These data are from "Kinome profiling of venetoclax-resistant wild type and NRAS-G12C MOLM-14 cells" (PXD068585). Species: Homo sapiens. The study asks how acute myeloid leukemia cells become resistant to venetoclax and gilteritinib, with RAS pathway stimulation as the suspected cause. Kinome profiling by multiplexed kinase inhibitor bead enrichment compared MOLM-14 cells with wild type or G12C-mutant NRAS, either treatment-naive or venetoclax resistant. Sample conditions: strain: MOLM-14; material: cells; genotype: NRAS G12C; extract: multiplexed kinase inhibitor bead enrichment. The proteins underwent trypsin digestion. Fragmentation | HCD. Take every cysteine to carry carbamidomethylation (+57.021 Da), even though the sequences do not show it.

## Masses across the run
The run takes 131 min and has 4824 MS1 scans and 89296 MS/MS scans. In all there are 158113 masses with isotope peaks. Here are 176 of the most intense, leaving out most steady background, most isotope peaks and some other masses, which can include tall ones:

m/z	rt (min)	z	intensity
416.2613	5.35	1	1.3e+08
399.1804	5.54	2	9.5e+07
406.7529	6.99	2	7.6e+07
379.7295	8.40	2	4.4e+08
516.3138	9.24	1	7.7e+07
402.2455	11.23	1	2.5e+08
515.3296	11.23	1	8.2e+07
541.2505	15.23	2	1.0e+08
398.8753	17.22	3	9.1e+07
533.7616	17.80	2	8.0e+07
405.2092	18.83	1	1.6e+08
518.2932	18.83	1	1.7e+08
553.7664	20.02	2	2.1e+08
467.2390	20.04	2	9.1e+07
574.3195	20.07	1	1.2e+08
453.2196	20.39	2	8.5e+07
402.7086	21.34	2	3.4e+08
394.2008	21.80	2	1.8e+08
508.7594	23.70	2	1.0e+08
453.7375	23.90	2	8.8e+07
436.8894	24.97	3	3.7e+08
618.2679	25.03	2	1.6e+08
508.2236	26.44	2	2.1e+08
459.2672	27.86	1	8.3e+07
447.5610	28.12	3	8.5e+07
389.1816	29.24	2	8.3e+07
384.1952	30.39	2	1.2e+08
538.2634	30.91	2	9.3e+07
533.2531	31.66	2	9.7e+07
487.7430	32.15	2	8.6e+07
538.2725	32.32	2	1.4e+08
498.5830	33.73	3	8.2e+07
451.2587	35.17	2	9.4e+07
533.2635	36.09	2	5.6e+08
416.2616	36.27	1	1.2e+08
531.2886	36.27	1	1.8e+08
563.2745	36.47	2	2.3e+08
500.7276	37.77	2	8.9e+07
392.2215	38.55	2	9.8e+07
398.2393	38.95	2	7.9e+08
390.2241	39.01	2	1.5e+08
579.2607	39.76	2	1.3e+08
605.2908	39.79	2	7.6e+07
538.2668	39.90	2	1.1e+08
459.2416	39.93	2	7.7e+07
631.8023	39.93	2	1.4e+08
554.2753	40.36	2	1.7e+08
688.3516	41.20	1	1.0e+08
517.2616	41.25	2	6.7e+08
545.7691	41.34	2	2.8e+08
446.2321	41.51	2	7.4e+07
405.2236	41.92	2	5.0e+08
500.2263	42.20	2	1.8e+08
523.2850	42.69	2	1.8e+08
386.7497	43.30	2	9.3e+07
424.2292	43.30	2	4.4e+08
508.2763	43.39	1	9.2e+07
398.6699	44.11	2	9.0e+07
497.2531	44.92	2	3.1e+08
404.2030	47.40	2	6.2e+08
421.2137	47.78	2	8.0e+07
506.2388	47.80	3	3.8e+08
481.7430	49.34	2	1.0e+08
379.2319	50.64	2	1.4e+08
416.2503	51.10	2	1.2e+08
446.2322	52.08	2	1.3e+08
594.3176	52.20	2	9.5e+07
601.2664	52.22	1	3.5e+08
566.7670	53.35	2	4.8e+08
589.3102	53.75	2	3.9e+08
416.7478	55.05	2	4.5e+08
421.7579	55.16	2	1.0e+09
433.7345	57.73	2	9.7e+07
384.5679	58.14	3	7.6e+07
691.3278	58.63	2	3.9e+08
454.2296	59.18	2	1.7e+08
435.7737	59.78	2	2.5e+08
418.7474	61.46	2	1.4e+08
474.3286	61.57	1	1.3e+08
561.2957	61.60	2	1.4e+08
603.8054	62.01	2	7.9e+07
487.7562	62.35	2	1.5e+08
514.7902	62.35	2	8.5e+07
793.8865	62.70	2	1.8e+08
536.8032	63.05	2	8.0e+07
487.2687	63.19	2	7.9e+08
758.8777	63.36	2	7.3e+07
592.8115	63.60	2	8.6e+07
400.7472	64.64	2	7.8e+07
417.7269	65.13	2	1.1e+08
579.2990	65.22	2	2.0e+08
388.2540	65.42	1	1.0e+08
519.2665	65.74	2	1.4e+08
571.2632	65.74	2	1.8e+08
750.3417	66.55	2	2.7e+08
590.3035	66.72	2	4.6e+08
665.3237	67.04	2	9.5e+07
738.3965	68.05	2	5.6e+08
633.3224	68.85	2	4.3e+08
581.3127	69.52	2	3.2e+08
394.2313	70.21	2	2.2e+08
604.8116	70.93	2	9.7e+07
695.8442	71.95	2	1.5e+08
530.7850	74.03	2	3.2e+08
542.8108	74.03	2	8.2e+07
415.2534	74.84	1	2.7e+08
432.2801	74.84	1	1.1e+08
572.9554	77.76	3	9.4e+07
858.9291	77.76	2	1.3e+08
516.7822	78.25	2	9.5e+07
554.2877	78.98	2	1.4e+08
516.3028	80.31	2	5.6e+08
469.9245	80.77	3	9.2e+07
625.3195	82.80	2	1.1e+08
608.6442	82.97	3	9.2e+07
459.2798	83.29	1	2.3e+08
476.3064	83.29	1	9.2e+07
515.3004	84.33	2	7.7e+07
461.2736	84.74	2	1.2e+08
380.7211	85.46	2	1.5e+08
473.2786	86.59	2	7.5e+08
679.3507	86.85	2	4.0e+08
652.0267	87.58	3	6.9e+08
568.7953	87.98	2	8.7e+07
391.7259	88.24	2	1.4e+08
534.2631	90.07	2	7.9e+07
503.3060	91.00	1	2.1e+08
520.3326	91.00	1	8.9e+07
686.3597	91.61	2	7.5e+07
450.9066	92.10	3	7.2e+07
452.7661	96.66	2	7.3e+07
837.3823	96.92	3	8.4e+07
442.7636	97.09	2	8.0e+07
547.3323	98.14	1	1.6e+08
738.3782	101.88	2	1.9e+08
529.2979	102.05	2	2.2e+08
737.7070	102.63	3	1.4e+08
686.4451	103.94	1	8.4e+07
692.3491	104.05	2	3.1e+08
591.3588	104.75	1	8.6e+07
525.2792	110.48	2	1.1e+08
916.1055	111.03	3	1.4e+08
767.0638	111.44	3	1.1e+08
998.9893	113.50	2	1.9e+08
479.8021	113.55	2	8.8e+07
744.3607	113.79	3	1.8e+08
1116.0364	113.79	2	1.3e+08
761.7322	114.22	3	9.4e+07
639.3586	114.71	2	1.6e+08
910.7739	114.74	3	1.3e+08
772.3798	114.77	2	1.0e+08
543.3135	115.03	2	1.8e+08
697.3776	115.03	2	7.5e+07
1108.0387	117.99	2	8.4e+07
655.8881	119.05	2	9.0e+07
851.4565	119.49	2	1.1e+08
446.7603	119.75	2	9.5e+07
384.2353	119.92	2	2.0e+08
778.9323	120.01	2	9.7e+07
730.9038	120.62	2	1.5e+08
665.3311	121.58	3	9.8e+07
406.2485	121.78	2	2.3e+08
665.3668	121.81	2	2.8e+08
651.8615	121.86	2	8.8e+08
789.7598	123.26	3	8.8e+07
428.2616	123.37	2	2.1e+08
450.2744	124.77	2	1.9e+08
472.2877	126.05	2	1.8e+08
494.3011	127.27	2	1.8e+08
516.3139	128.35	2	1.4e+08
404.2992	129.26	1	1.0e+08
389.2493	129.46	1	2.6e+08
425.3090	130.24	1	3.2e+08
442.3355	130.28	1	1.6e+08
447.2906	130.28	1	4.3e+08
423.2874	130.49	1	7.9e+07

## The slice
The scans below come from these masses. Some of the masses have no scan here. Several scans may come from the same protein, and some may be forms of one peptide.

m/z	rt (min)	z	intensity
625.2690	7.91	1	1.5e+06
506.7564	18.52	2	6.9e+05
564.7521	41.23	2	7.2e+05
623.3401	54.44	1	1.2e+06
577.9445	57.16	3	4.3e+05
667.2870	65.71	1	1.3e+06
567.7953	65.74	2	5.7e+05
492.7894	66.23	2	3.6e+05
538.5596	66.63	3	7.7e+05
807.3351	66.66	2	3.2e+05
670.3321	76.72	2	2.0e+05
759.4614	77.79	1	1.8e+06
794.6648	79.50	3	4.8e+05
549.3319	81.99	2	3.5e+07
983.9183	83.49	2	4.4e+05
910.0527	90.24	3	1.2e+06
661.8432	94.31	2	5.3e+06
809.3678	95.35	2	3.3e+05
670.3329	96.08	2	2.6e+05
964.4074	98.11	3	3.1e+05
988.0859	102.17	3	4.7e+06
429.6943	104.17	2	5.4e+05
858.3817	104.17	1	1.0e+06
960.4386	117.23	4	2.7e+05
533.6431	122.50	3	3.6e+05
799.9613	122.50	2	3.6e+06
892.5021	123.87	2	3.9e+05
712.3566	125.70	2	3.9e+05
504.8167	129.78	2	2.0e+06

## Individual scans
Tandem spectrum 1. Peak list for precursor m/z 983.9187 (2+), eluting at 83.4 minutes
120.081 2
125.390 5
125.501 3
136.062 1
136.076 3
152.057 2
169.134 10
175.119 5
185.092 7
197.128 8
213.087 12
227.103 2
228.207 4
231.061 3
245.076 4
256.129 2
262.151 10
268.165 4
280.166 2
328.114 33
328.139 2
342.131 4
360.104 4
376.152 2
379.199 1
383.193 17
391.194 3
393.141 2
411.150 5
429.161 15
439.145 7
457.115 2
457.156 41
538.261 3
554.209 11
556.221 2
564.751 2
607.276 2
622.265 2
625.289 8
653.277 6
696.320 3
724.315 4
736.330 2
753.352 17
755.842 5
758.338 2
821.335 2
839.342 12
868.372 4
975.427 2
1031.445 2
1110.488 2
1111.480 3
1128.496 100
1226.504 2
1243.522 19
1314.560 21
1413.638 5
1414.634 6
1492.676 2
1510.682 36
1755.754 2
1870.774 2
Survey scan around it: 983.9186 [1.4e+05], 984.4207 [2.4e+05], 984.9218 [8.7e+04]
Peak assignments: 175.119 -> y1 +R; 262.151 -> y2 +S; 391.194 -> y3 +E; 538.261 -> y4 +F; 625.289 -> y5 +S; 753.352 -> y6 +Q; 868.372 -> y7 +D; 1031.445 -> y8 +Y; 1128.496 -> y9 +P; 564.751 -> y9++; 1243.522 -> y10 +D; 622.265 -> y10++; 1314.560 -> y11 +A; 1413.638 -> y12 +V; 1510.682 -> y13 +P; 755.842 -> y13++; 213.087 -> b2 +PD; 328.114 -> b3 +D; 457.156 -> b4 +E; 554.209 -> b5 +P; 653.277 -> b6 +V; 724.315 -> b7 +A; 839.342 -> b8 +D; 736.330 -> y6-NH3; 1110.488 -> y9-H2O; 1226.504 -> y10-NH3; 1492.676 -> y13-H2O; 439.145 -> b4-H2O; 821.335 -> b8-H2O; 185.092 -> a2; 429.161 -> a4; 696.320 -> a7; 169.134 -> internal PV-CO; 197.128 -> internal PV; 227.103 -> internal EP; 231.061 -> internal DD; 245.076 -> internal DE; 268.165 -> internal PVA; 342.131 -> internal DEP; 360.104 -> internal DDE; 376.152 -> internal DPY; 383.193 -> internal PVAD; 120.081 -> immonium F; 136.076 -> immonium Y; 1414.634 -> y12 isotope
Assignment: PDDEPVADPYDQSFESR (prob. 99%)

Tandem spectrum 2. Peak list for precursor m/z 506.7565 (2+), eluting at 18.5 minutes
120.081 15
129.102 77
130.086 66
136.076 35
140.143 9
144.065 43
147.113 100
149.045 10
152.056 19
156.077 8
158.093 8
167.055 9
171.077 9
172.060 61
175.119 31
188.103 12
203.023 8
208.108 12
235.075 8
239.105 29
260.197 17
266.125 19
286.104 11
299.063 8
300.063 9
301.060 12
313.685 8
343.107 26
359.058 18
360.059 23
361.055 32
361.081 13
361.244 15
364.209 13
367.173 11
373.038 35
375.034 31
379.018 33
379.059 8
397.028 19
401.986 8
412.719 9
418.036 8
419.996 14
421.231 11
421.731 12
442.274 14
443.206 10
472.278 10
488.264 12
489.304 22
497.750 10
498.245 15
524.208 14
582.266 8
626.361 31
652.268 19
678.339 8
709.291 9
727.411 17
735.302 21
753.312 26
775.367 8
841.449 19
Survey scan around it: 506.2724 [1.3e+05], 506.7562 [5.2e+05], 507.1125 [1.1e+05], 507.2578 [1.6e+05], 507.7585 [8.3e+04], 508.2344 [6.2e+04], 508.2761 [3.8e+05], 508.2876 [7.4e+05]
Peak assignments: 147.113 -> y1 +K; 260.197 -> y2 +L; 361.244 -> y3 +T; 489.304 -> y4 +Q; 626.361 -> y5 +H; 313.685 -> y5++; 727.411 -> y6 +T; 364.209 -> y6++; 841.449 -> y7 +N; 421.231 -> y7++; 172.060 -> b1 +[+42.0106]-E; 286.104 -> b2 +N; 524.208 -> b4 +TH; 652.268 -> b5 +Q; 753.312 -> b6 +T; 129.102 -> y1-H2O; 130.086 -> y1-NH3; 472.278 -> y4-NH3; 412.719 -> y7-NH3++; 735.302 -> b6-H2O; 144.065 -> a1; 497.750 -> precursor-H2O++; 498.245 -> precursor-NH3++; 266.125 -> internal HQ; 367.173 -> internal THQ; 421.731 -> y7++ isotope
Assignment: [+42.0106]-ENTHQTLK (prob. 90%)

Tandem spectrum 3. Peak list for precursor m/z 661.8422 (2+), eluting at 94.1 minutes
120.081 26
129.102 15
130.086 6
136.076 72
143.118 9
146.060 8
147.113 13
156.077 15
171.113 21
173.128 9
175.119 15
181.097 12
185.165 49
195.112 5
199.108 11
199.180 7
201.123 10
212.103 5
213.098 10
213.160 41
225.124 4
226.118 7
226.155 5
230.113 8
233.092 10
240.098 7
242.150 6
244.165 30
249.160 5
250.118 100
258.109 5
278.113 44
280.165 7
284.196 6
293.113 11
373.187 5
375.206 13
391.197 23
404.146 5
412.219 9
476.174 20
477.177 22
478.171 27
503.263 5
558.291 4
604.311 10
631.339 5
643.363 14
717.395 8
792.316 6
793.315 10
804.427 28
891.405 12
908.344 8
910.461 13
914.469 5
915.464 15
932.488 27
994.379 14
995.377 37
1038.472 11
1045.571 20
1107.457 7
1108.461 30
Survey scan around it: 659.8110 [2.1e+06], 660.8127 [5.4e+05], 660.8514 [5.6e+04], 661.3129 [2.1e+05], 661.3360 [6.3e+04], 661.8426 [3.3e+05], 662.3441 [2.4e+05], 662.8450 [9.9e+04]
Peak assignments: 147.113 -> y1 +K; 244.165 -> y2 +P; 375.206 -> y3 +M; 503.263 -> y4 +Q; 604.311 -> y5 +T; 717.395 -> y6 +L; 804.427 -> y7 +S; 932.488 -> y8 +Q; 1045.571 -> y9 +I; 278.113 -> b2 +NY; 391.197 -> b3 +I; 129.102 -> y1-H2O; 130.086 -> y1-NH3; 226.155 -> y2-H2O; 914.469 -> y8-H2O; 915.464 -> y8-NH3; 373.187 -> b3-H2O; 250.118 -> a2; 173.128 -> internal SL-CO; 201.123 -> internal SL; 212.103 -> internal TQ-H2O; 230.113 -> internal TQ; 242.150 -> internal IQ; 136.076 -> immonium Y
Assignment: NYIQSLTQMPK (prob. 99%)

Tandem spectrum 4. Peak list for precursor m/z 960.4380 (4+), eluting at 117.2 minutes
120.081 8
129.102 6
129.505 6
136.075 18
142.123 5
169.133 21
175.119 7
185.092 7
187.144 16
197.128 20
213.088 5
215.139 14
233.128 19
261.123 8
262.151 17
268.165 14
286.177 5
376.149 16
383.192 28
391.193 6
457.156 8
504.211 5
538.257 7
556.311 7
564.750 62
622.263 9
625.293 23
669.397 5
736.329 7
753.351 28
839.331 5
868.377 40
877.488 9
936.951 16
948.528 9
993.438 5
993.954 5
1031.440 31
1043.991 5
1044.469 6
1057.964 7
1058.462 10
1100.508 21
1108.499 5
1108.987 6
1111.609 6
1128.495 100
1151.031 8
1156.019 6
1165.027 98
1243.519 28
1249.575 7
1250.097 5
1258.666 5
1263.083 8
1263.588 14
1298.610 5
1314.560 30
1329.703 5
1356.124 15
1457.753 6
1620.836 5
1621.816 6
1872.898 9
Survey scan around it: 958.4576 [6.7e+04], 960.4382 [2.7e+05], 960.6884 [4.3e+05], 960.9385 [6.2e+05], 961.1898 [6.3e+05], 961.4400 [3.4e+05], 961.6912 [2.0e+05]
Relative to scan 1, the neutral mass is about 1871.90 Da heavier. Shared peaks include scan 1's y6, y7, y8, y9, y9++, y10, y10++ and y11.
Peak assignments: 175.119 -> y1 +R; 262.151 -> y2 +S; 391.193 -> y3 +E; 538.257 -> y4 +F; 625.293 -> y5 +S; 753.351 -> y6 +Q; 868.377 -> y7 +D; 1031.440 -> y8 +Y; 1128.495 -> y9 +P; 564.750 -> y9++; 1243.519 -> y10 +D; 622.263 -> y10++; 1314.560 -> y11 +A; 215.139 -> b2 +IT; 286.177 -> b3 +A; 556.311 -> b6 +AQA; 669.397 -> b7 +L; 877.488 -> b9 +AH; 948.528 -> b10 +A; 1258.666 -> b12 +YF; 1329.703 -> b13 +A; 1457.753 -> b14 +Q; 1872.898 -> b17 +YHD; 936.951 -> b17++; 1100.508 -> b20++ +PDD; 1165.027 -> b21++ +E; 1263.083 -> b23++ +PV; 1298.610 -> b24++ +A; 1356.124 -> b25++ +D; 261.123 -> y4-NH3++; 736.329 -> y6-NH3; 197.128 -> b2-H2O; 268.165 -> b3-H2O; 1156.019 -> b21-H2O++; 187.144 -> a2; 185.092 -> internal DP-CO; 213.088 -> internal DP; 376.149 -> internal DPY; 383.192 -> internal PVAD; 457.156 -> internal PDDE; 504.211 -> internal PYDQ; 120.081 -> immonium F; 136.075 -> immonium Y; 1263.588 -> b23++ isotope
Assignment: ITAAQALAHAYFAQYHDPDDEPVADPYDQSFESR (prob. 99%)

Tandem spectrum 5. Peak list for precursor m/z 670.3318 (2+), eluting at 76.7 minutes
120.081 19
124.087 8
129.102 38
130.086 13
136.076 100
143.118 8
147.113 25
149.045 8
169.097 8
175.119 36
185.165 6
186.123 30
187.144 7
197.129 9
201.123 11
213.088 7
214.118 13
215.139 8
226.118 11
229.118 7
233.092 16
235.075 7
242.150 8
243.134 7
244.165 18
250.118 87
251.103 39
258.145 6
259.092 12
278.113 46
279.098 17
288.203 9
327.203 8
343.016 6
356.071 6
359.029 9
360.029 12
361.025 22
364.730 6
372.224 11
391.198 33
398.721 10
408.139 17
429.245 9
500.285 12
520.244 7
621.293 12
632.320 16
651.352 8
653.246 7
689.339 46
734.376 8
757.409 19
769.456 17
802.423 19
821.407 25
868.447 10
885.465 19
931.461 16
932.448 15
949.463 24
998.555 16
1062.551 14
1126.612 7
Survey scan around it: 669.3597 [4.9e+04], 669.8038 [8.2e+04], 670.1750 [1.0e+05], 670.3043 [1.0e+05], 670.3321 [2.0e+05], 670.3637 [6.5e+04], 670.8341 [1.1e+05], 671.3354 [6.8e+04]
Compared with scan 3, the neutral mass is about 16.98 Da heavier. Shared peaks include that scan's b2, b3, y1 and y2. Shifted by that mass: that scan's y4 to 520.244, y5 to 621.293, y6 to 734.376, y7 to 821.407, y9 to 1062.551.
Peak assignments: 147.113 -> y1 +K; 244.165 -> y2 +P; 520.244 -> y4 +Q[+0.9840]M[+15.9949]; 621.293 -> y5 +T; 734.376 -> y6 +L; 821.407 -> y7 +S; 1062.551 -> y9 +IQ; 278.113 -> b2 +NY; 391.198 -> b3 +I; 949.463 -> b8; 129.102 -> y1-H2O; 130.086 -> y1-NH3; 327.203 -> y3-CH4SO; 757.409 -> y7-CH4SO; 885.465 -> y8-CH4SO; 998.555 -> y9-CH4SO; 931.461 -> b8-H2O; 250.118 -> a2; 187.144 -> internal LT-CO; 197.129 -> internal LT-H2O; 201.123 -> internal SL; 215.139 -> internal LT; 242.150 -> internal IQ; 136.076 -> immonium Y
Assignment: NYIQSLTQ[+0.9840]M[+15.9949]PK (prob. 98%)

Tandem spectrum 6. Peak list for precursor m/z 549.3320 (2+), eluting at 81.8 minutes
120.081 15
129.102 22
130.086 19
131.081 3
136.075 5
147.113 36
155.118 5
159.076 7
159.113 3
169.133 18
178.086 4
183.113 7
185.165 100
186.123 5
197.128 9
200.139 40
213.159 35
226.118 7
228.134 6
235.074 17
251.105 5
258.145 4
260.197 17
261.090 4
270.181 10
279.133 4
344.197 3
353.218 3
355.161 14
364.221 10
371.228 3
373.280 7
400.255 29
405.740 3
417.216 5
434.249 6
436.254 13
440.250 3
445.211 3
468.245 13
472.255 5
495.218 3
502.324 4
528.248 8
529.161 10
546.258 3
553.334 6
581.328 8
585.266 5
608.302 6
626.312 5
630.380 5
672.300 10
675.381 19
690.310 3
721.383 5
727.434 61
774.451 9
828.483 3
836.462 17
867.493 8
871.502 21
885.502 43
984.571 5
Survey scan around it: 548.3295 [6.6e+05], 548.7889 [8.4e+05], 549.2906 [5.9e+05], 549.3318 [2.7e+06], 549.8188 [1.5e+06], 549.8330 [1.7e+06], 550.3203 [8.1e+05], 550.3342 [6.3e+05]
Peak assignments: 147.113 -> y1 +K; 260.197 -> y2 +L; 373.280 -> y3 +L; 502.324 -> y4 +E; 630.380 -> y6 +GA; 727.434 -> y7 +P; 364.221 -> y7++; 828.483 -> y8 +T; 885.502 -> y9 +G; 984.571 -> y10 +V; 213.159 -> b2 +LV; 270.181 -> b3 +G; 371.228 -> b4 +T; 129.102 -> y1-H2O; 130.086 -> y1-NH3; 405.740 -> y8-H2O++; 867.493 -> y9-H2O; 434.249 -> y9-H2O++; 353.218 -> b4-H2O; 185.165 -> a2; 131.081 -> internal GT-CO; 159.076 -> internal GT; 226.118 -> internal PGA; 258.145 -> internal VGT; 355.161 -> internal PGAE; 468.245 -> internal PGAEL; 581.328 -> internal PGAELL
Assignment: LVGTPGAELLK (prob. 99%)

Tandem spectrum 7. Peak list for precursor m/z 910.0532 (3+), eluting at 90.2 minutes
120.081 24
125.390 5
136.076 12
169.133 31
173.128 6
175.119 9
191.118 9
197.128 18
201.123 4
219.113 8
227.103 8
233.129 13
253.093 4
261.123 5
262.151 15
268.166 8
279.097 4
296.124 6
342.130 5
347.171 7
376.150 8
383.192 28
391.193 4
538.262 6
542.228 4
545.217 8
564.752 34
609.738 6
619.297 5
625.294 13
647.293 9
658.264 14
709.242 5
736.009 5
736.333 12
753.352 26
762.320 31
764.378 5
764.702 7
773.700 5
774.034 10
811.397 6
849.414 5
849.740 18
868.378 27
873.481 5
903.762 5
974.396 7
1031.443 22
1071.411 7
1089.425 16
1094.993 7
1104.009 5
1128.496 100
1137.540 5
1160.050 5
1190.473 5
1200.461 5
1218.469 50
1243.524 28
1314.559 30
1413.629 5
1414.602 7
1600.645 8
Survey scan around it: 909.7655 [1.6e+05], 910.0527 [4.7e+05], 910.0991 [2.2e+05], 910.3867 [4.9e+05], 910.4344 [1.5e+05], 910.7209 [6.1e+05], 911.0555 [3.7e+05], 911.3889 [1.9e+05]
Compared with scan 1, the neutral mass is about 761.31 Da heavier. Recurring here: that scan's y6, y7, y8, y9, y9++, y10, y11 and y12. Moved by the same mass: that scan's b2 to 974.396 (b8 here), b3 to 1089.425 (b9 here), b4 to 1218.469 (b10 here), b6 to 1414.602 (b12 here), b8 to 1600.645 (b14 here).
Peak assignments: 175.119 -> y1 +R; 262.151 -> y2 +S; 391.193 -> y3 +E; 538.262 -> y4 +F; 625.294 -> y5 +S; 753.352 -> y6 +Q; 868.378 -> y7 +D; 1031.443 -> y8 +Y; 1128.496 -> y9 +P; 564.752 -> y9++; 1243.524 -> y10 +D; 1314.559 -> y11 +A; 1413.629 -> y12 +V; 219.113 -> b2 +FA; 347.171 -> b3 +Q; 647.293 -> b5 +YH; 762.320 -> b6 +D; 974.396 -> b8 +PD; 1089.425 -> b9 +D; 545.217 -> b9++; 1218.469 -> b10 +E; 609.738 -> b10++; 658.264 -> b11++ +P; 1414.602 -> b12 +V; 1600.645 -> b14 +AD; 261.123 -> y4-NH3++; 1071.411 -> b9-H2O; 1200.461 -> b10-H2O; 191.118 -> a2; 619.297 -> a5; 1190.473 -> a10; 169.133 -> internal PV-CO; 197.128 -> internal PV; 227.103 -> internal EP; 253.093 -> internal HD; 268.166 -> internal PVA; 279.097 -> internal YD; 342.130 -> internal DEP; 376.150 -> internal DPY; 383.192 -> internal PVAD; 120.081 -> immonium F; 136.076 -> immonium Y
Assignment: FAQYHDPDDEPVADPYDQSFESR (prob. 99%)

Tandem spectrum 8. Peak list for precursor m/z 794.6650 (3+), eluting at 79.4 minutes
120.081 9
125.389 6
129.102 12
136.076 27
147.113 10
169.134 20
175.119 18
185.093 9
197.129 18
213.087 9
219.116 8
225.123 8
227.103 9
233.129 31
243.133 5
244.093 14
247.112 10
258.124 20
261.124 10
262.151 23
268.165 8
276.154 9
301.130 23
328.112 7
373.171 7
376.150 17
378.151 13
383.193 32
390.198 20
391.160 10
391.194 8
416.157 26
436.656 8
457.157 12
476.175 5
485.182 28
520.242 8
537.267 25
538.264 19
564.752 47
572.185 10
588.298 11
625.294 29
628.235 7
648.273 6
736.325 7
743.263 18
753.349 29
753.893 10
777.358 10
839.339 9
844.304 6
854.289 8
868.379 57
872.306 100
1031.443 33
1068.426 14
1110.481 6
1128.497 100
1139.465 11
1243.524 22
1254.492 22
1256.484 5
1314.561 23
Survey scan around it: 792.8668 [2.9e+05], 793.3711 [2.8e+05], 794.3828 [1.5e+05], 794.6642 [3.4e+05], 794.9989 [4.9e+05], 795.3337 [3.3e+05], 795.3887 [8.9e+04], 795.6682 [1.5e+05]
Compared with scan 7, the neutral mass is about 346.16 Da lighter. Shared peaks include scan 7's y5, y6, y7, y8, y9, y9++, y10 and y11. Moved by the same mass: scan 7's b5 to 301.130 (b2 here), b6 to 416.157 (b3 here), b8 to 628.235 (b5 here), b9 to 743.263 (b6 here), b10 to 872.306 (b7 here).
Peak assignments: 175.119 -> y1 +R; 262.151 -> y2 +S; 391.194 -> y3 +E; 538.264 -> y4 +F; 625.294 -> y5 +S; 753.349 -> y6 +Q; 868.379 -> y7 +D; 1031.443 -> y8 +Y; 1128.497 -> y9 +P; 564.752 -> y9++; 1243.524 -> y10 +D; 1314.561 -> y11 +A; 301.130 -> b2 +YH; 416.157 -> b3 +D; 628.235 -> b5 +PD; 743.263 -> b6 +D; 872.306 -> b7 +E; 436.656 -> b7++; 485.182 -> b8++ +P; 1068.426 -> b9 +V; 1139.465 -> b10 +A; 1254.492 -> b11 +D; 261.124 -> y4-NH3++; 736.325 -> y6-NH3; 1110.481 -> y9-H2O; 854.289 -> b7-H2O; 476.175 -> b8-H2O++; 169.134 -> internal PV-CO; 185.093 -> internal DP-CO; 197.129 -> internal PV; 213.087 -> internal DP; 227.103 -> internal EP; 244.093 -> internal DQ; 268.165 -> internal PVA; 328.112 -> internal DPD; 376.150 -> internal DPY; 383.193 -> internal PVAD; 457.157 -> internal PDDE; 120.081 -> immonium F; 136.076 -> immonium Y
Assignment: YHDPDDEPVADPYDQSFESR (prob. 99%)

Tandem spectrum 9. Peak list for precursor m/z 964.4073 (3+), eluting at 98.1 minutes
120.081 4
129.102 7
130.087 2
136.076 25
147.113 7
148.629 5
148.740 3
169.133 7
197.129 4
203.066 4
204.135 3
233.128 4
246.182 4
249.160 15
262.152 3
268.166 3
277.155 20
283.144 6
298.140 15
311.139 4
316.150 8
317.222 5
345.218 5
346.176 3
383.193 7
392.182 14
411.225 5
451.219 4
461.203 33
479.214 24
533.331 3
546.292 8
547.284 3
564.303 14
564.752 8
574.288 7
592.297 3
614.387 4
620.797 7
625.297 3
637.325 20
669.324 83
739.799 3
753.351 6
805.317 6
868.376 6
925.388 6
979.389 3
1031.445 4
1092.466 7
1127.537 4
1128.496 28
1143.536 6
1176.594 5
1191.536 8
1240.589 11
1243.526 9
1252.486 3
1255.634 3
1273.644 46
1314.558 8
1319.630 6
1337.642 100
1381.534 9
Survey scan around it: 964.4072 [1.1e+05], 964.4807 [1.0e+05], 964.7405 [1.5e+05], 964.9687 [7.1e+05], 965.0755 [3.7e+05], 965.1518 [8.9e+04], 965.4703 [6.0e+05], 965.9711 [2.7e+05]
Relative to scan 7, this peptide measures about 163.06 Da heavier. Recurring here: scan 7's y5, y6, y7, y8, y9, y9++, y10 and y11. Shifted by that mass, divided by the ion's charge: scan 7's b6 to 925.388 (b7 here), b9 to 1252.486 (b10 here), b10 to 1381.534 (b11 here), b11++ to 739.799 (b12++ here).
Peak assignments: 262.152 -> y2 +SR; 625.297 -> y5 +SFE; 753.351 -> y6 +Q; 868.376 -> y7 +D; 1031.445 -> y8 +Y; 1128.496 -> y9 +P; 564.752 -> y9++; 1243.526 -> y10 +D; 1314.558 -> y11 +A; 311.139 -> b2 +YF; 925.388 -> b7; 1252.486 -> b10 +PDD; 1381.534 -> b11 +E; 739.799 -> b12++ +P; 283.144 -> a2; 120.081 -> immonium F; 136.076 -> immonium Y
Assignment: YFAQYHDPDDEPVADPYDQSFESR (prob. 99%)

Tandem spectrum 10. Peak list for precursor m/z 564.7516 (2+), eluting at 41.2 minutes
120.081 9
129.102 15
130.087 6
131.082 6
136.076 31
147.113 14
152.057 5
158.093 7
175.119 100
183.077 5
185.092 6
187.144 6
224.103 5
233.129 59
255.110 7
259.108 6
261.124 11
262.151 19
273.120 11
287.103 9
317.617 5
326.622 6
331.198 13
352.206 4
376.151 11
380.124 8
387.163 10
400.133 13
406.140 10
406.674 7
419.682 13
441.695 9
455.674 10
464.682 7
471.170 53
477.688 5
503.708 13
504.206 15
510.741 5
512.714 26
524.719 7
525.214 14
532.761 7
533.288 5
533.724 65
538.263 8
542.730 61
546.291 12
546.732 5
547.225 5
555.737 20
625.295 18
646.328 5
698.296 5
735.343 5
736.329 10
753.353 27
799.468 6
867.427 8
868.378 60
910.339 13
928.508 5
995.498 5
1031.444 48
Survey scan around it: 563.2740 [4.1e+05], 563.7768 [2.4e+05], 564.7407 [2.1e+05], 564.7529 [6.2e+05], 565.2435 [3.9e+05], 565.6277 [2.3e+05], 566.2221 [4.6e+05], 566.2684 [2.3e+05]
Against scan 1, this peptide measures about 838.33 Da lighter. Shared peaks include that scan's y1, y2, y4, y5, y6, y7 and y8.
Peak assignments: 175.119 -> y1 +R; 262.151 -> y2 +S; 538.263 -> y4 +FE; 625.295 -> y5 +S; 753.353 -> y6 +Q; 868.378 -> y7 +D; 1031.444 -> y8 +Y; 261.124 -> b2 +PY; 376.151 -> b3 +D; 504.206 -> b4 +Q; 158.093 -> y1-NH3; 735.343 -> y6-H2O; 736.329 -> y6-NH3; 233.129 -> a2; 120.081 -> immonium F; 136.076 -> immonium Y
Assignment: PYDQSFESR (prob. 99%)

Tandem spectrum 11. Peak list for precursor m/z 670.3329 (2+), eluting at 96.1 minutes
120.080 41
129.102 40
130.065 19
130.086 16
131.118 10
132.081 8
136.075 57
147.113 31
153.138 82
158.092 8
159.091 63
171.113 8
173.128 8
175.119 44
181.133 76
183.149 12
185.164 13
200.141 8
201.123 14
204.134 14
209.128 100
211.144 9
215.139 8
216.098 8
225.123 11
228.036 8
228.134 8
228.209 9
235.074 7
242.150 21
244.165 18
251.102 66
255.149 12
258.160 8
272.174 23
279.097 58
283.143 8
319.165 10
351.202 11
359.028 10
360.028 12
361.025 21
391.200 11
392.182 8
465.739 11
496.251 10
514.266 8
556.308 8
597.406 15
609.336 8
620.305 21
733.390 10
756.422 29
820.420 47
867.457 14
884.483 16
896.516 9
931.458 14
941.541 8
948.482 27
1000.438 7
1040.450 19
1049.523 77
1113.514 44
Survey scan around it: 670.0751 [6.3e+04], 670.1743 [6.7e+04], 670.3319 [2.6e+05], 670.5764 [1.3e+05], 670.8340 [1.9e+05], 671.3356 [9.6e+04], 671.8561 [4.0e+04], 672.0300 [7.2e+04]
Peak assignments: 147.113 -> y1 +K; 244.165 -> y2 +P; 391.200 -> y3 +M[+15.9949]; 620.305 -> y5 +TQ; 733.390 -> y6 +L; 820.420 -> y7 +S; 948.482 -> y8 +Q; 279.097 -> b2 +N[+0.9840]Y; 392.182 -> b3 +I; 129.102 -> y1-H2O; 130.086 -> y1-NH3; 556.308 -> y5-CH4SO; 756.422 -> y7-CH4SO; 884.483 -> y8-CH4SO; 465.739 -> y8-H2O++; 931.458 -> b8-H2O; 251.102 -> a2; 136.075 -> immonium Y
Assignment: N[+0.9840]YIQSLTQM[+15.9949]PK (prob. 98%)

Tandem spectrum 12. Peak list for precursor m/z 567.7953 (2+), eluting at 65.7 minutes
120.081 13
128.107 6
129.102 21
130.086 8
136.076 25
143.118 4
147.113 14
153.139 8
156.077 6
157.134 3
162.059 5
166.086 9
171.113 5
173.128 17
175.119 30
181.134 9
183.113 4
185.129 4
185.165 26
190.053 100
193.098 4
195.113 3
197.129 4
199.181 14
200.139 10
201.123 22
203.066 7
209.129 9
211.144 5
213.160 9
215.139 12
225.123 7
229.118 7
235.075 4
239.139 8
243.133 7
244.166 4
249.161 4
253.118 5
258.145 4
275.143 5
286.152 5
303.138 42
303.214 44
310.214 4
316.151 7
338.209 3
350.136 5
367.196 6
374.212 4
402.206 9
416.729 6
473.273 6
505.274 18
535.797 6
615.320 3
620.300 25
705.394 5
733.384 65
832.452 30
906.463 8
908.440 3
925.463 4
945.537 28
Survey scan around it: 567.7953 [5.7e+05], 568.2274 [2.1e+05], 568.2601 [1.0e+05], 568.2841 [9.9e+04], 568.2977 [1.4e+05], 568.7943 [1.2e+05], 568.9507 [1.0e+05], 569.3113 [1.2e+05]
Peak assignments: 175.119 -> y1 +R; 303.214 -> y2 +K; 505.274 -> y4 +SD; 620.300 -> y5 +D; 733.384 -> y6 +L; 367.196 -> y6++; 832.452 -> y7 +V; 416.729 -> y7++; 945.537 -> y8 +L; 473.273 -> y8++; 190.053 -> b1 +[+42.0106]-M[+15.9949]; 303.138 -> b2 +L; 402.206 -> b3 +V; 239.139 -> b2-CH4SO; 338.209 -> b3-CH4SO; 162.059 -> a1; 275.143 -> a2; 374.212 -> a3; 535.797 -> precursor-CH4SO++; 185.165 -> internal LV-CO; 201.123 -> internal LD-CO; 203.066 -> internal DS; 213.160 -> internal LV; 229.118 -> internal LD; 316.151 -> internal LDS
Assignment: [+42.0106]-M[+15.9949]LVLDSDKR (prob. 90%)

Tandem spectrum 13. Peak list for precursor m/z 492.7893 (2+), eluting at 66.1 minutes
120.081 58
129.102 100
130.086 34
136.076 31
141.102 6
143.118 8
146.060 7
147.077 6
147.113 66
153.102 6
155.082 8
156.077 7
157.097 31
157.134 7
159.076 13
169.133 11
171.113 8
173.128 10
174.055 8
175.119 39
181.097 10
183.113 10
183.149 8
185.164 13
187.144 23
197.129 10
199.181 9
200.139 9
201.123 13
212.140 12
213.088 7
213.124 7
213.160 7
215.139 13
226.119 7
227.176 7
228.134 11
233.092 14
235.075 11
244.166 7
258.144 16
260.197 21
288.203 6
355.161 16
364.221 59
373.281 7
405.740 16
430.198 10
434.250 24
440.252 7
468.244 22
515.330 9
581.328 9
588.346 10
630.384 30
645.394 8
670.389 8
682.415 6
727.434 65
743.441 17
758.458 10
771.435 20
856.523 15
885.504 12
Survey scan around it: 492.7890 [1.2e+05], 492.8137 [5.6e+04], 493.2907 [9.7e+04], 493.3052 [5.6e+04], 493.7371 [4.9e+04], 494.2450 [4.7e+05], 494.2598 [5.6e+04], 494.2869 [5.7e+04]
Relative to scan 6, the neutral mass is about 113.09 Da lighter. Shared peaks include scan 6's y1, y2, y3, y6, y7, y7++ and y9. Moved by the same mass: that scan's b3 to 157.097 (b2 here), b4 to 258.144 (b3 here).
Peak assignments: 147.113 -> y1 +K; 260.197 -> y2 +L; 373.281 -> y3 +L; 630.384 -> y6 +GAE; 727.434 -> y7 +P; 364.221 -> y7++; 885.504 -> y9 +GT; 157.097 -> b2 +VG; 258.144 -> b3 +T; 130.086 -> y1-NH3; 405.740 -> y8-H2O++; 434.250 -> y9-H2O++; 129.102 -> a2; 155.082 -> internal PG; 159.076 -> internal GT; 199.181 -> internal LL-CO; 226.119 -> internal PGA; 227.176 -> internal LL; 355.161 -> internal PGAE; 468.244 -> internal PGAEL; 581.328 -> internal PGAELL
Assignment: VGTPGAELLK (prob. 99%)

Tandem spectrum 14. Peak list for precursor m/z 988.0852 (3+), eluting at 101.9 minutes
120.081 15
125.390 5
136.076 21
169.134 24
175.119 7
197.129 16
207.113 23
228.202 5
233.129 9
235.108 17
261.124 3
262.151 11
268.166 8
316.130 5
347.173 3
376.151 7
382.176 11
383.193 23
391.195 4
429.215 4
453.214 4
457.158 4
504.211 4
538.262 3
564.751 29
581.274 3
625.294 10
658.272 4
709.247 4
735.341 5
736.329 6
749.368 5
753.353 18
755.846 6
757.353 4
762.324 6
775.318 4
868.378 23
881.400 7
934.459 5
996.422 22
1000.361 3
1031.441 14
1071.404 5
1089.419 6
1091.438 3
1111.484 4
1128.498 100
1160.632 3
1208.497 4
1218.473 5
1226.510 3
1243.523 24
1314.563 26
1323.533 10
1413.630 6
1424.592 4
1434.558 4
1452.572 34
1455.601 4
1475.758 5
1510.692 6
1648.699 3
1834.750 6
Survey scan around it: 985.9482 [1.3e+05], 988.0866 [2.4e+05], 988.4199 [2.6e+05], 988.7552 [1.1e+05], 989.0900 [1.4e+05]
Relative to scan 9, this peptide measures about 71.03 Da heavier. Shared peaks include scan 9's y5, y6, y7, y8, y9, y9++, y10 and y11. Moved by the same mass, divided by the ion's charge: scan 9's b2 to 382.176 (b3 here), b7 to 996.422 (b8 here), b10 to 1323.533 (b11 here), b11 to 1452.572 (b12 here), b12++ to 775.318 (b13++ here).
Peak assignments: 175.119 -> y1 +R; 262.151 -> y2 +S; 391.195 -> y3 +E; 538.262 -> y4 +F; 625.294 -> y5 +S; 753.353 -> y6 +Q; 868.378 -> y7 +D; 1031.441 -> y8 +Y; 1128.498 -> y9 +P; 564.751 -> y9++; 1243.523 -> y10 +D; 1314.563 -> y11 +A; 1413.630 -> y12 +V; 1510.692 -> y13 +P; 755.846 -> y13++; 235.108 -> b2 +AY; 382.176 -> b3 +F; 453.214 -> b4 +A; 581.274 -> b5 +Q; 881.400 -> b7 +YH; 996.422 -> b8 +D; 1208.497 -> b10 +PD; 1323.533 -> b11 +D; 1452.572 -> b12 +E; 775.318 -> b13++ +P; 1648.699 -> b14 +V; 1834.750 -> b16 +AD; 261.124 -> y4-NH3++; 735.341 -> y6-H2O; 736.329 -> y6-NH3; 1434.558 -> b12-H2O; 207.113 -> a2; 169.134 -> internal PV-CO; 197.129 -> internal PV; 268.166 -> internal PVA; 347.173 -> internal FAQ; 376.151 -> internal DPY; 383.193 -> internal PVAD; 457.158 -> internal PDDE; 504.211 -> internal PYDQ; 120.081 -> immonium F; 136.076 -> immonium Y
Assignment: AYFAQYHDPDDEPVADPYDQSFESR (prob. 99%)

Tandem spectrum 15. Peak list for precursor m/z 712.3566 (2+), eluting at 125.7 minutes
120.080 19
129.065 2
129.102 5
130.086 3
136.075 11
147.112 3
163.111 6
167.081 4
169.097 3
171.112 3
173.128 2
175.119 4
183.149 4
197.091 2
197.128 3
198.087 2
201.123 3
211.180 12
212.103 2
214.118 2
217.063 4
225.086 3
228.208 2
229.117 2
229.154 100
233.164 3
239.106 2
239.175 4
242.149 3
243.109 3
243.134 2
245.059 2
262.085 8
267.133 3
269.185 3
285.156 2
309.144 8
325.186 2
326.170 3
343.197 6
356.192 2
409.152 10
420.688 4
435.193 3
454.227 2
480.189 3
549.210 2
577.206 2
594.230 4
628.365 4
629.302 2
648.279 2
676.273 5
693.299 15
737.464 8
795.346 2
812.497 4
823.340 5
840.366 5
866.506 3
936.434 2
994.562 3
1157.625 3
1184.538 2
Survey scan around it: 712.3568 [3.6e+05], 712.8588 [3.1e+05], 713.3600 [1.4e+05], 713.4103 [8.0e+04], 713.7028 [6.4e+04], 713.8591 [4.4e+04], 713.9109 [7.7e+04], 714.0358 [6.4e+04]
Peak assignments: 229.154 -> y2 +PL; 343.197 -> y3 +N; 262.085 -> b2 +M[+15.9949]N; 409.152 -> b3 +F; 480.189 -> b4 +A; 594.230 -> b5 +N; 693.299 -> b6 +V; 840.366 -> b7 +F; 325.186 -> y3-H2O; 326.170 -> y3-NH3; 454.227 -> y5-NH3; 198.087 -> b2-CH4SO; 245.059 -> b2-NH3; 577.206 -> b5-NH3; 629.302 -> b6-CH4SO; 676.273 -> b6-NH3; 823.340 -> b7-NH3; 129.065 -> internal GA; 171.112 -> internal IG; 212.103 -> internal NP; 214.118 -> internal NV; 242.149 -> internal IGA; 243.109 -> internal GAN; 285.156 -> internal ANV; 356.192 -> internal IGAN; 120.080 -> immonium F
Assignment: M[+15.9949]NFANVFIGANPL (prob. 99%)

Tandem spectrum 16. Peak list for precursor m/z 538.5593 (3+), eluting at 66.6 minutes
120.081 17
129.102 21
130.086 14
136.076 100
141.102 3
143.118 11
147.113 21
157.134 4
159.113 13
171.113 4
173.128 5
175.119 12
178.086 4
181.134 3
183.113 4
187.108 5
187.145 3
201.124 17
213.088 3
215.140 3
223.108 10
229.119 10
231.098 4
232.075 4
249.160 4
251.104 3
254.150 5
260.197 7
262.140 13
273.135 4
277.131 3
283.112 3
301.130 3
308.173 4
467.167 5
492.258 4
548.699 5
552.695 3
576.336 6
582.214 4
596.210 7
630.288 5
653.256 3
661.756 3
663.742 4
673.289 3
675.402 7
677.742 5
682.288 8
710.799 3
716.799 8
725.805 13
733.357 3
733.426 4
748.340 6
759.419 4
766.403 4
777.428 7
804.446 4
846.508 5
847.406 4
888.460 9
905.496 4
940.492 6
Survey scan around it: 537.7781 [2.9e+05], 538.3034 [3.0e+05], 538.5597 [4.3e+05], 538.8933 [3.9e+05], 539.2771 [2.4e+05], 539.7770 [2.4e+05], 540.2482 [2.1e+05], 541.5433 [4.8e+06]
Peak assignments: 147.113 -> y1 +K; 260.197 -> y2 +L; 682.288 -> y13++; 725.805 -> y14++ +S; 251.104 -> b2 +YS; 129.102 -> y1-H2O; 130.086 -> y1-NH3; 673.289 -> y13-H2O++; 716.799 -> y14-H2O++; 223.108 -> a2; 136.076 -> immonium Y
Assignment: YSGAYGASVSDEELK with a calcium ion in place of two protons (+37.947 Da) (unlocalised) (prob. 40%); or other (prob. 60%)

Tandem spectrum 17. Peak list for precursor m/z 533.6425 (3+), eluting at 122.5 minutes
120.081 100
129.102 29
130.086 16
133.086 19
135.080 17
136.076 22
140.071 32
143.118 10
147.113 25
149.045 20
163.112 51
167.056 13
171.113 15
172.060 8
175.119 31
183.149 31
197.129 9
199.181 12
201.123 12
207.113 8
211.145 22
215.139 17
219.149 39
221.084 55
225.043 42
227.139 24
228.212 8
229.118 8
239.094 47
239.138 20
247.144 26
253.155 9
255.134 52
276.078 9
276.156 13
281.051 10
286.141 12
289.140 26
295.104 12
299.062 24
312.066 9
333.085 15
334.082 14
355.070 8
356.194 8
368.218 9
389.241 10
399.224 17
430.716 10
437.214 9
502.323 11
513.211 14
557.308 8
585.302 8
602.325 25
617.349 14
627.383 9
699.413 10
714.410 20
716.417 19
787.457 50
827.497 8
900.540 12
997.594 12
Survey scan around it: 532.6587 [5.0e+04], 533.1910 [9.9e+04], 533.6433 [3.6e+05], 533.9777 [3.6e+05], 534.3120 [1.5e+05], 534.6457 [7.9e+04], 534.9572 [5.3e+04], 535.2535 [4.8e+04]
Peak assignments: 147.113 -> y1 +K; 276.156 -> y2 +E; 389.241 -> y3 +L; 502.323 -> y4 +L; 617.349 -> y5 +D; 716.417 -> y6 +V; 787.457 -> y7 +A; 900.540 -> y8 +L; 997.594 -> y9 +P; 247.144 -> b2 +VF; 602.325 -> b6; 129.102 -> y1-H2O; 130.086 -> y1-NH3; 585.302 -> b6-NH3; 219.149 -> a2; 286.141 -> internal AVD; 356.194 -> internal IGAN; 399.224 -> internal LAVD; 120.081 -> immonium F
Assignment: VFIGANPLAVDLLEK (prob. 99%)

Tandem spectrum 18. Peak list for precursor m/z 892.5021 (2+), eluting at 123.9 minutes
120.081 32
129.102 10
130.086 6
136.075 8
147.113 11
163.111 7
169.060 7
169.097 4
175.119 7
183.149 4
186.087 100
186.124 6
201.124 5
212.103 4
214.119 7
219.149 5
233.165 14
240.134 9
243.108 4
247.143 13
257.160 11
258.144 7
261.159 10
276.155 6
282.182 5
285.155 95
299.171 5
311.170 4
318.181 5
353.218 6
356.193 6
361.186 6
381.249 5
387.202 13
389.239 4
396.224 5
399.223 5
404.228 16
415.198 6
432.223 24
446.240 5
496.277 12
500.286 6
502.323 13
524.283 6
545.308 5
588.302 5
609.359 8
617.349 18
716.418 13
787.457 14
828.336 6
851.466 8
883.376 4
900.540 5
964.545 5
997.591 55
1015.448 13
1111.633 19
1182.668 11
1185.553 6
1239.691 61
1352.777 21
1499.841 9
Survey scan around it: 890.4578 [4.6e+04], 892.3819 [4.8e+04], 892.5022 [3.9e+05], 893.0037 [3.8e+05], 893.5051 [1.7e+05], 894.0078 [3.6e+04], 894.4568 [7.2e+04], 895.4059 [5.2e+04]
Compared with scan 17, this peptide measures about 185.08 Da heavier. The peaks in common include scan 17's y2, y3, y4, y5, y6, y7, y8 and y9. Moved by the same mass: that scan's b2 to 432.223 (b4 here).
Peak assignments: 147.113 -> y1 +K; 276.155 -> y2 +E; 389.239 -> y3 +L; 502.323 -> y4 +L; 617.349 -> y5 +D; 716.418 -> y6 +V; 787.457 -> y7 +A; 900.540 -> y8 +L; 997.591 -> y9 +P; 1111.633 -> y10 +N; 1182.668 -> y11 +A; 1239.691 -> y12 +G; 1352.777 -> y13 +I; 1499.841 -> y14 +F; 186.087 -> b2 +AN; 285.155 -> b3 +V; 432.223 -> b4 +F; 545.308 -> b5 +I; 129.102 -> y1-H2O; 130.086 -> y1-NH3; 258.144 -> y2-H2O; 169.060 -> b2-NH3; 415.198 -> b4-NH3; 257.160 -> a3; 404.228 -> a4; 186.124 -> internal NV-CO; 212.103 -> internal NP; 214.119 -> internal NV; 219.149 -> internal VF-CO; 233.165 -> internal FI-CO; 243.108 -> internal GAN; 247.143 -> internal VF; 261.159 -> internal FI; 282.182 -> internal PLA; 318.181 -> internal FIG; 356.193 -> internal IGAN; 361.186 -> internal NVF; 381.249 -> internal PLAV; 396.224 -> internal ANPL; 399.223 -> internal LAVD; 496.277 -> internal PLAVD; 609.359 -> internal PLAVDL; 120.081 -> immonium F
Assignment: ANVFIGANPLAVDLLEK (prob. 99%)

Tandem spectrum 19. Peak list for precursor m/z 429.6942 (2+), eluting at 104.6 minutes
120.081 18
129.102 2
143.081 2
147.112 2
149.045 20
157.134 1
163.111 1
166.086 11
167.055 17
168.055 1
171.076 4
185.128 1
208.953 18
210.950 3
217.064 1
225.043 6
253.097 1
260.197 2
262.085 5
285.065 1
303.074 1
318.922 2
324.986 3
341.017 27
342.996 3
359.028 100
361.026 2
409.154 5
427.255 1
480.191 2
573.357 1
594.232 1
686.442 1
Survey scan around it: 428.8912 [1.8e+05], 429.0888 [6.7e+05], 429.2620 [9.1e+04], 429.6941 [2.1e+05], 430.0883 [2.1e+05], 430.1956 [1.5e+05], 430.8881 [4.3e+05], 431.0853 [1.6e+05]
Against scan 15, this peptide measures about 565.32 Da lighter. Recurring here: that scan's b2, b3, b4 and b5.
Peak assignments: 166.086 -> y1 +F; 262.085 -> b2 +M[+15.9949]N; 409.154 -> b3 +F; 480.191 -> b4 +A; 594.232 -> b5 +N; 120.081 -> immonium F
Assignment: M[+15.9949]NFANVF (prob. 85%); or other (prob. 15%)

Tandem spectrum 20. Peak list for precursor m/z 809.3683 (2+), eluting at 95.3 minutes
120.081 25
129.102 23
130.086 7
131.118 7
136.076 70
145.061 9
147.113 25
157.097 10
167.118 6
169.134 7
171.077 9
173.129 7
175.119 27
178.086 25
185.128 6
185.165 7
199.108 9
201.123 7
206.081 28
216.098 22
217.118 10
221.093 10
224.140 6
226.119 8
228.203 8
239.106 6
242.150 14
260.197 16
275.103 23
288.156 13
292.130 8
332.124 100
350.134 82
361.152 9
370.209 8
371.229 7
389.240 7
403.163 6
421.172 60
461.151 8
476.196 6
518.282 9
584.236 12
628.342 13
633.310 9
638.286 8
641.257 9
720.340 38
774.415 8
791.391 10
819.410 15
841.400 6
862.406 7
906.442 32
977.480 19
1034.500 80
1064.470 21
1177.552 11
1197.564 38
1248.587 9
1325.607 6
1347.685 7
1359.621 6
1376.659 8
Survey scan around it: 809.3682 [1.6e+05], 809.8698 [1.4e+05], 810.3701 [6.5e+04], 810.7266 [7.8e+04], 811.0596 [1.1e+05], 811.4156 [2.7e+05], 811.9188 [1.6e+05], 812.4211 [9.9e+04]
Peak assignments: 147.113 -> y1 +K; 260.197 -> y2 +L; 389.240 -> y3 +E; 518.282 -> y4 +E; 633.310 -> y5 +D; 720.340 -> y6 +S; 819.410 -> y7 +V; 906.442 -> y8 +S; 977.480 -> y9 +A; 1034.500 -> y10 +G; 1197.564 -> y11 +Y; 206.081 -> b1 +[+42.0106]-Y; 350.134 -> b3 +SG; 421.172 -> b4 +A; 584.236 -> b5 +Y; 641.257 -> b6 +G; 129.102 -> y1-H2O; 130.086 -> y1-NH3; 371.229 -> y3-H2O; 275.103 -> b2-H2O; 332.124 -> b3-H2O; 403.163 -> b4-H2O; 178.086 -> a1; 145.061 -> internal SG; 216.098 -> internal SGA; 221.093 -> internal YG; 292.130 -> internal GAY; 461.151 -> internal SDEE; 136.076 -> immonium Y
Assignment: [+42.0106]-YSGAYGASVSDEELK (prob. 90%)

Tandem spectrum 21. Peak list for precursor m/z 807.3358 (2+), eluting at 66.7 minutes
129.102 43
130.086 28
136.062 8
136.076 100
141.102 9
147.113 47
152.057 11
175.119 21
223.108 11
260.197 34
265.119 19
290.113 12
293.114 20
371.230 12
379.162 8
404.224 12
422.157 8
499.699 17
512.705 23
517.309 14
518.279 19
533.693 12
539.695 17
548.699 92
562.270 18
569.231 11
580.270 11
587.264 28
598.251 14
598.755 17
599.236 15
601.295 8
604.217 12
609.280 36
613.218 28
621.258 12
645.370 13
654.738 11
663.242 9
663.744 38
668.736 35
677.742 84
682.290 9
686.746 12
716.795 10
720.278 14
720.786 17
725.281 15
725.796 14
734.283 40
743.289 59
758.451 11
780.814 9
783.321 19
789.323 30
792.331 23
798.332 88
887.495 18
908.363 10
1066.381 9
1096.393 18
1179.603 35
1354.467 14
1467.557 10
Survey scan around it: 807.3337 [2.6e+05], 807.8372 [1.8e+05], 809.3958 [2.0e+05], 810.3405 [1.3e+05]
Against scan 20, the neutral mass is about 4.07 Da lighter. Shared peaks include that scan's y1, y2 and y4.
Peak assignments: 147.113 -> y1 +K; 260.197 -> y2 +L; 518.279 -> y4 +EE; 682.290 -> y13++; 725.796 -> y14++ +S; 379.162 -> b4; 599.236 -> b6 +YG; 1096.393 -> b11; 1354.467 -> b13 +EE; 1467.557 -> b14 +L; 129.102 -> y1-H2O; 130.086 -> y1-NH3; 371.230 -> y3-H2O; 499.699 -> y9-NH3++; 716.795 -> y14-H2O++; 290.113 -> b3-H2O; 223.108 -> a2; 798.332 -> precursor-H2O++; 136.076 -> immonium Y
Assignment: YSGAYGASVSDEELK plus a calcium ion in place of two protons (+37.947 Da), site not determined (prob. 90%)

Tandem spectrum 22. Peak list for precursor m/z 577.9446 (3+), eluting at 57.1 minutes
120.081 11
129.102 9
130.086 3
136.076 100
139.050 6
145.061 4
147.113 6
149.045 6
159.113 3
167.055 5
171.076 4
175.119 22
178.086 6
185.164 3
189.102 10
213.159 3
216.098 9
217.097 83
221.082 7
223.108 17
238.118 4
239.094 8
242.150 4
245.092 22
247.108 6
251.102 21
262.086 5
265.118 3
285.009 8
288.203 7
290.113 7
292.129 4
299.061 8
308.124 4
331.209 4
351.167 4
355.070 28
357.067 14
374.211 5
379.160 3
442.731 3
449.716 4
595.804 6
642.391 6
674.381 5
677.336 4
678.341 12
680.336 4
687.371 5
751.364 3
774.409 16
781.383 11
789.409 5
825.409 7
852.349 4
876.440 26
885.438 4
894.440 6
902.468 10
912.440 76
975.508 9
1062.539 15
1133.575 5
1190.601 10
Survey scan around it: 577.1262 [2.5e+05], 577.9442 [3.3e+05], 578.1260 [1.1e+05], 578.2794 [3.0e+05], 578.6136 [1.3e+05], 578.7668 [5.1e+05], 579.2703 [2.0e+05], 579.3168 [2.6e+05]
Peak assignments: 175.119 -> y1 +R; 674.381 -> y5; 789.409 -> y6 +D; 876.440 -> y7 +S; 975.508 -> y8 +V; 1062.539 -> y9 +S; 1133.575 -> y10 +A; 1190.601 -> y11 +G; 595.804 -> y11++; 677.336 -> y12++ +Y; 251.102 -> b2 +YS; 308.124 -> b3 +G; 379.160 -> b4 +A; 290.113 -> b3-H2O; 223.108 -> a2; 351.167 -> a4; 216.098 -> internal SGA; 292.129 -> internal GAY; 136.076 -> immonium Y
Assignment: YSGAYGASVSDEELKR (prob. 99%)

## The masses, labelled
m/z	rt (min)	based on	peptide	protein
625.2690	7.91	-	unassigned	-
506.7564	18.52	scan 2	[+42.0106]-ENTHQTLK	CHCHD3
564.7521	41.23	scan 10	PYDQSFESR	MAPK14
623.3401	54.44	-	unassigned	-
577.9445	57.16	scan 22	YSGAYGASVSDEELKR	CHCHD3
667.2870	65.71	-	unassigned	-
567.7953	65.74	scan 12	[+42.0106]-M[+15.9949]LVLDSDKR	MAPK14
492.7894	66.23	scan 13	VGTPGAELLK	MAPK14
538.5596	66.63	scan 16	YSGAYGASVSDEELK, carrying a calcium ion in place of two protons (+37.947 Da) at an undetermined site (only a guess)	CHCHD3, if the peptide is right
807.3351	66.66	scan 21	YSGAYGASVSDEELK with a calcium ion in place of two protons (+37.947 Da) (unlocalised)	CHCHD3
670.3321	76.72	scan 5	NYIQSLTQ[+0.9840]M[+15.9949]PK	MAPK14
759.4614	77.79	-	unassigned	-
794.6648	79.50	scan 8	YHDPDDEPVADPYDQSFESR	MAPK14
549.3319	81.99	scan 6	LVGTPGAELLK	MAPK14
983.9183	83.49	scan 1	PDDEPVADPYDQSFESR	MAPK14
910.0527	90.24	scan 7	FAQYHDPDDEPVADPYDQSFESR	MAPK14
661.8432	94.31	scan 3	NYIQSLTQMPK	MAPK14
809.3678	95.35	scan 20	[+42.0106]-YSGAYGASVSDEELK	CHCHD3
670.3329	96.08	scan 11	N[+0.9840]YIQSLTQM[+15.9949]PK	MAPK14
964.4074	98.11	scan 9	YFAQYHDPDDEPVADPYDQSFESR	MAPK14
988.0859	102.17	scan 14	AYFAQYHDPDDEPVADPYDQSFESR	MAPK14
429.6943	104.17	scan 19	M[+15.9949]NFANVF	MAPK14
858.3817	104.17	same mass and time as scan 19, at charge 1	M[+15.9949]NFANVF	MAPK14
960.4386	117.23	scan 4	ITAAQALAHAYFAQYHDPDDEPVADPYDQSFESR	MAPK14
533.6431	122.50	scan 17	VFIGANPLAVDLLEK	MAPK14
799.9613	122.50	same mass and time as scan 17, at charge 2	VFIGANPLAVDLLEK	MAPK14
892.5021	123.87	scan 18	ANVFIGANPLAVDLLEK	MAPK14
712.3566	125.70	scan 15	M[+15.9949]NFANVFIGANPL	MAPK14
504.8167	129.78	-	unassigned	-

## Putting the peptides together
- Scans 1, 3, 4, 5, 6, 7, 8, 9, 10, 11, 12, 13, 14, 15, 17, 18 and 19: 15 peptides of Mitogen-activated protein kinase 14 (MAPK14, Q16539). These scans cover residues 238-248 and 257-330 of its 360 residues.
- Scans 2, 20, 21 and 22: 3 peptides of MICOS complex subunit MIC19 (CHCHD3, Q9NX63). These scans cover residues 49-64 and 196-203 of its 227 residues. Scan 16 may belong here too.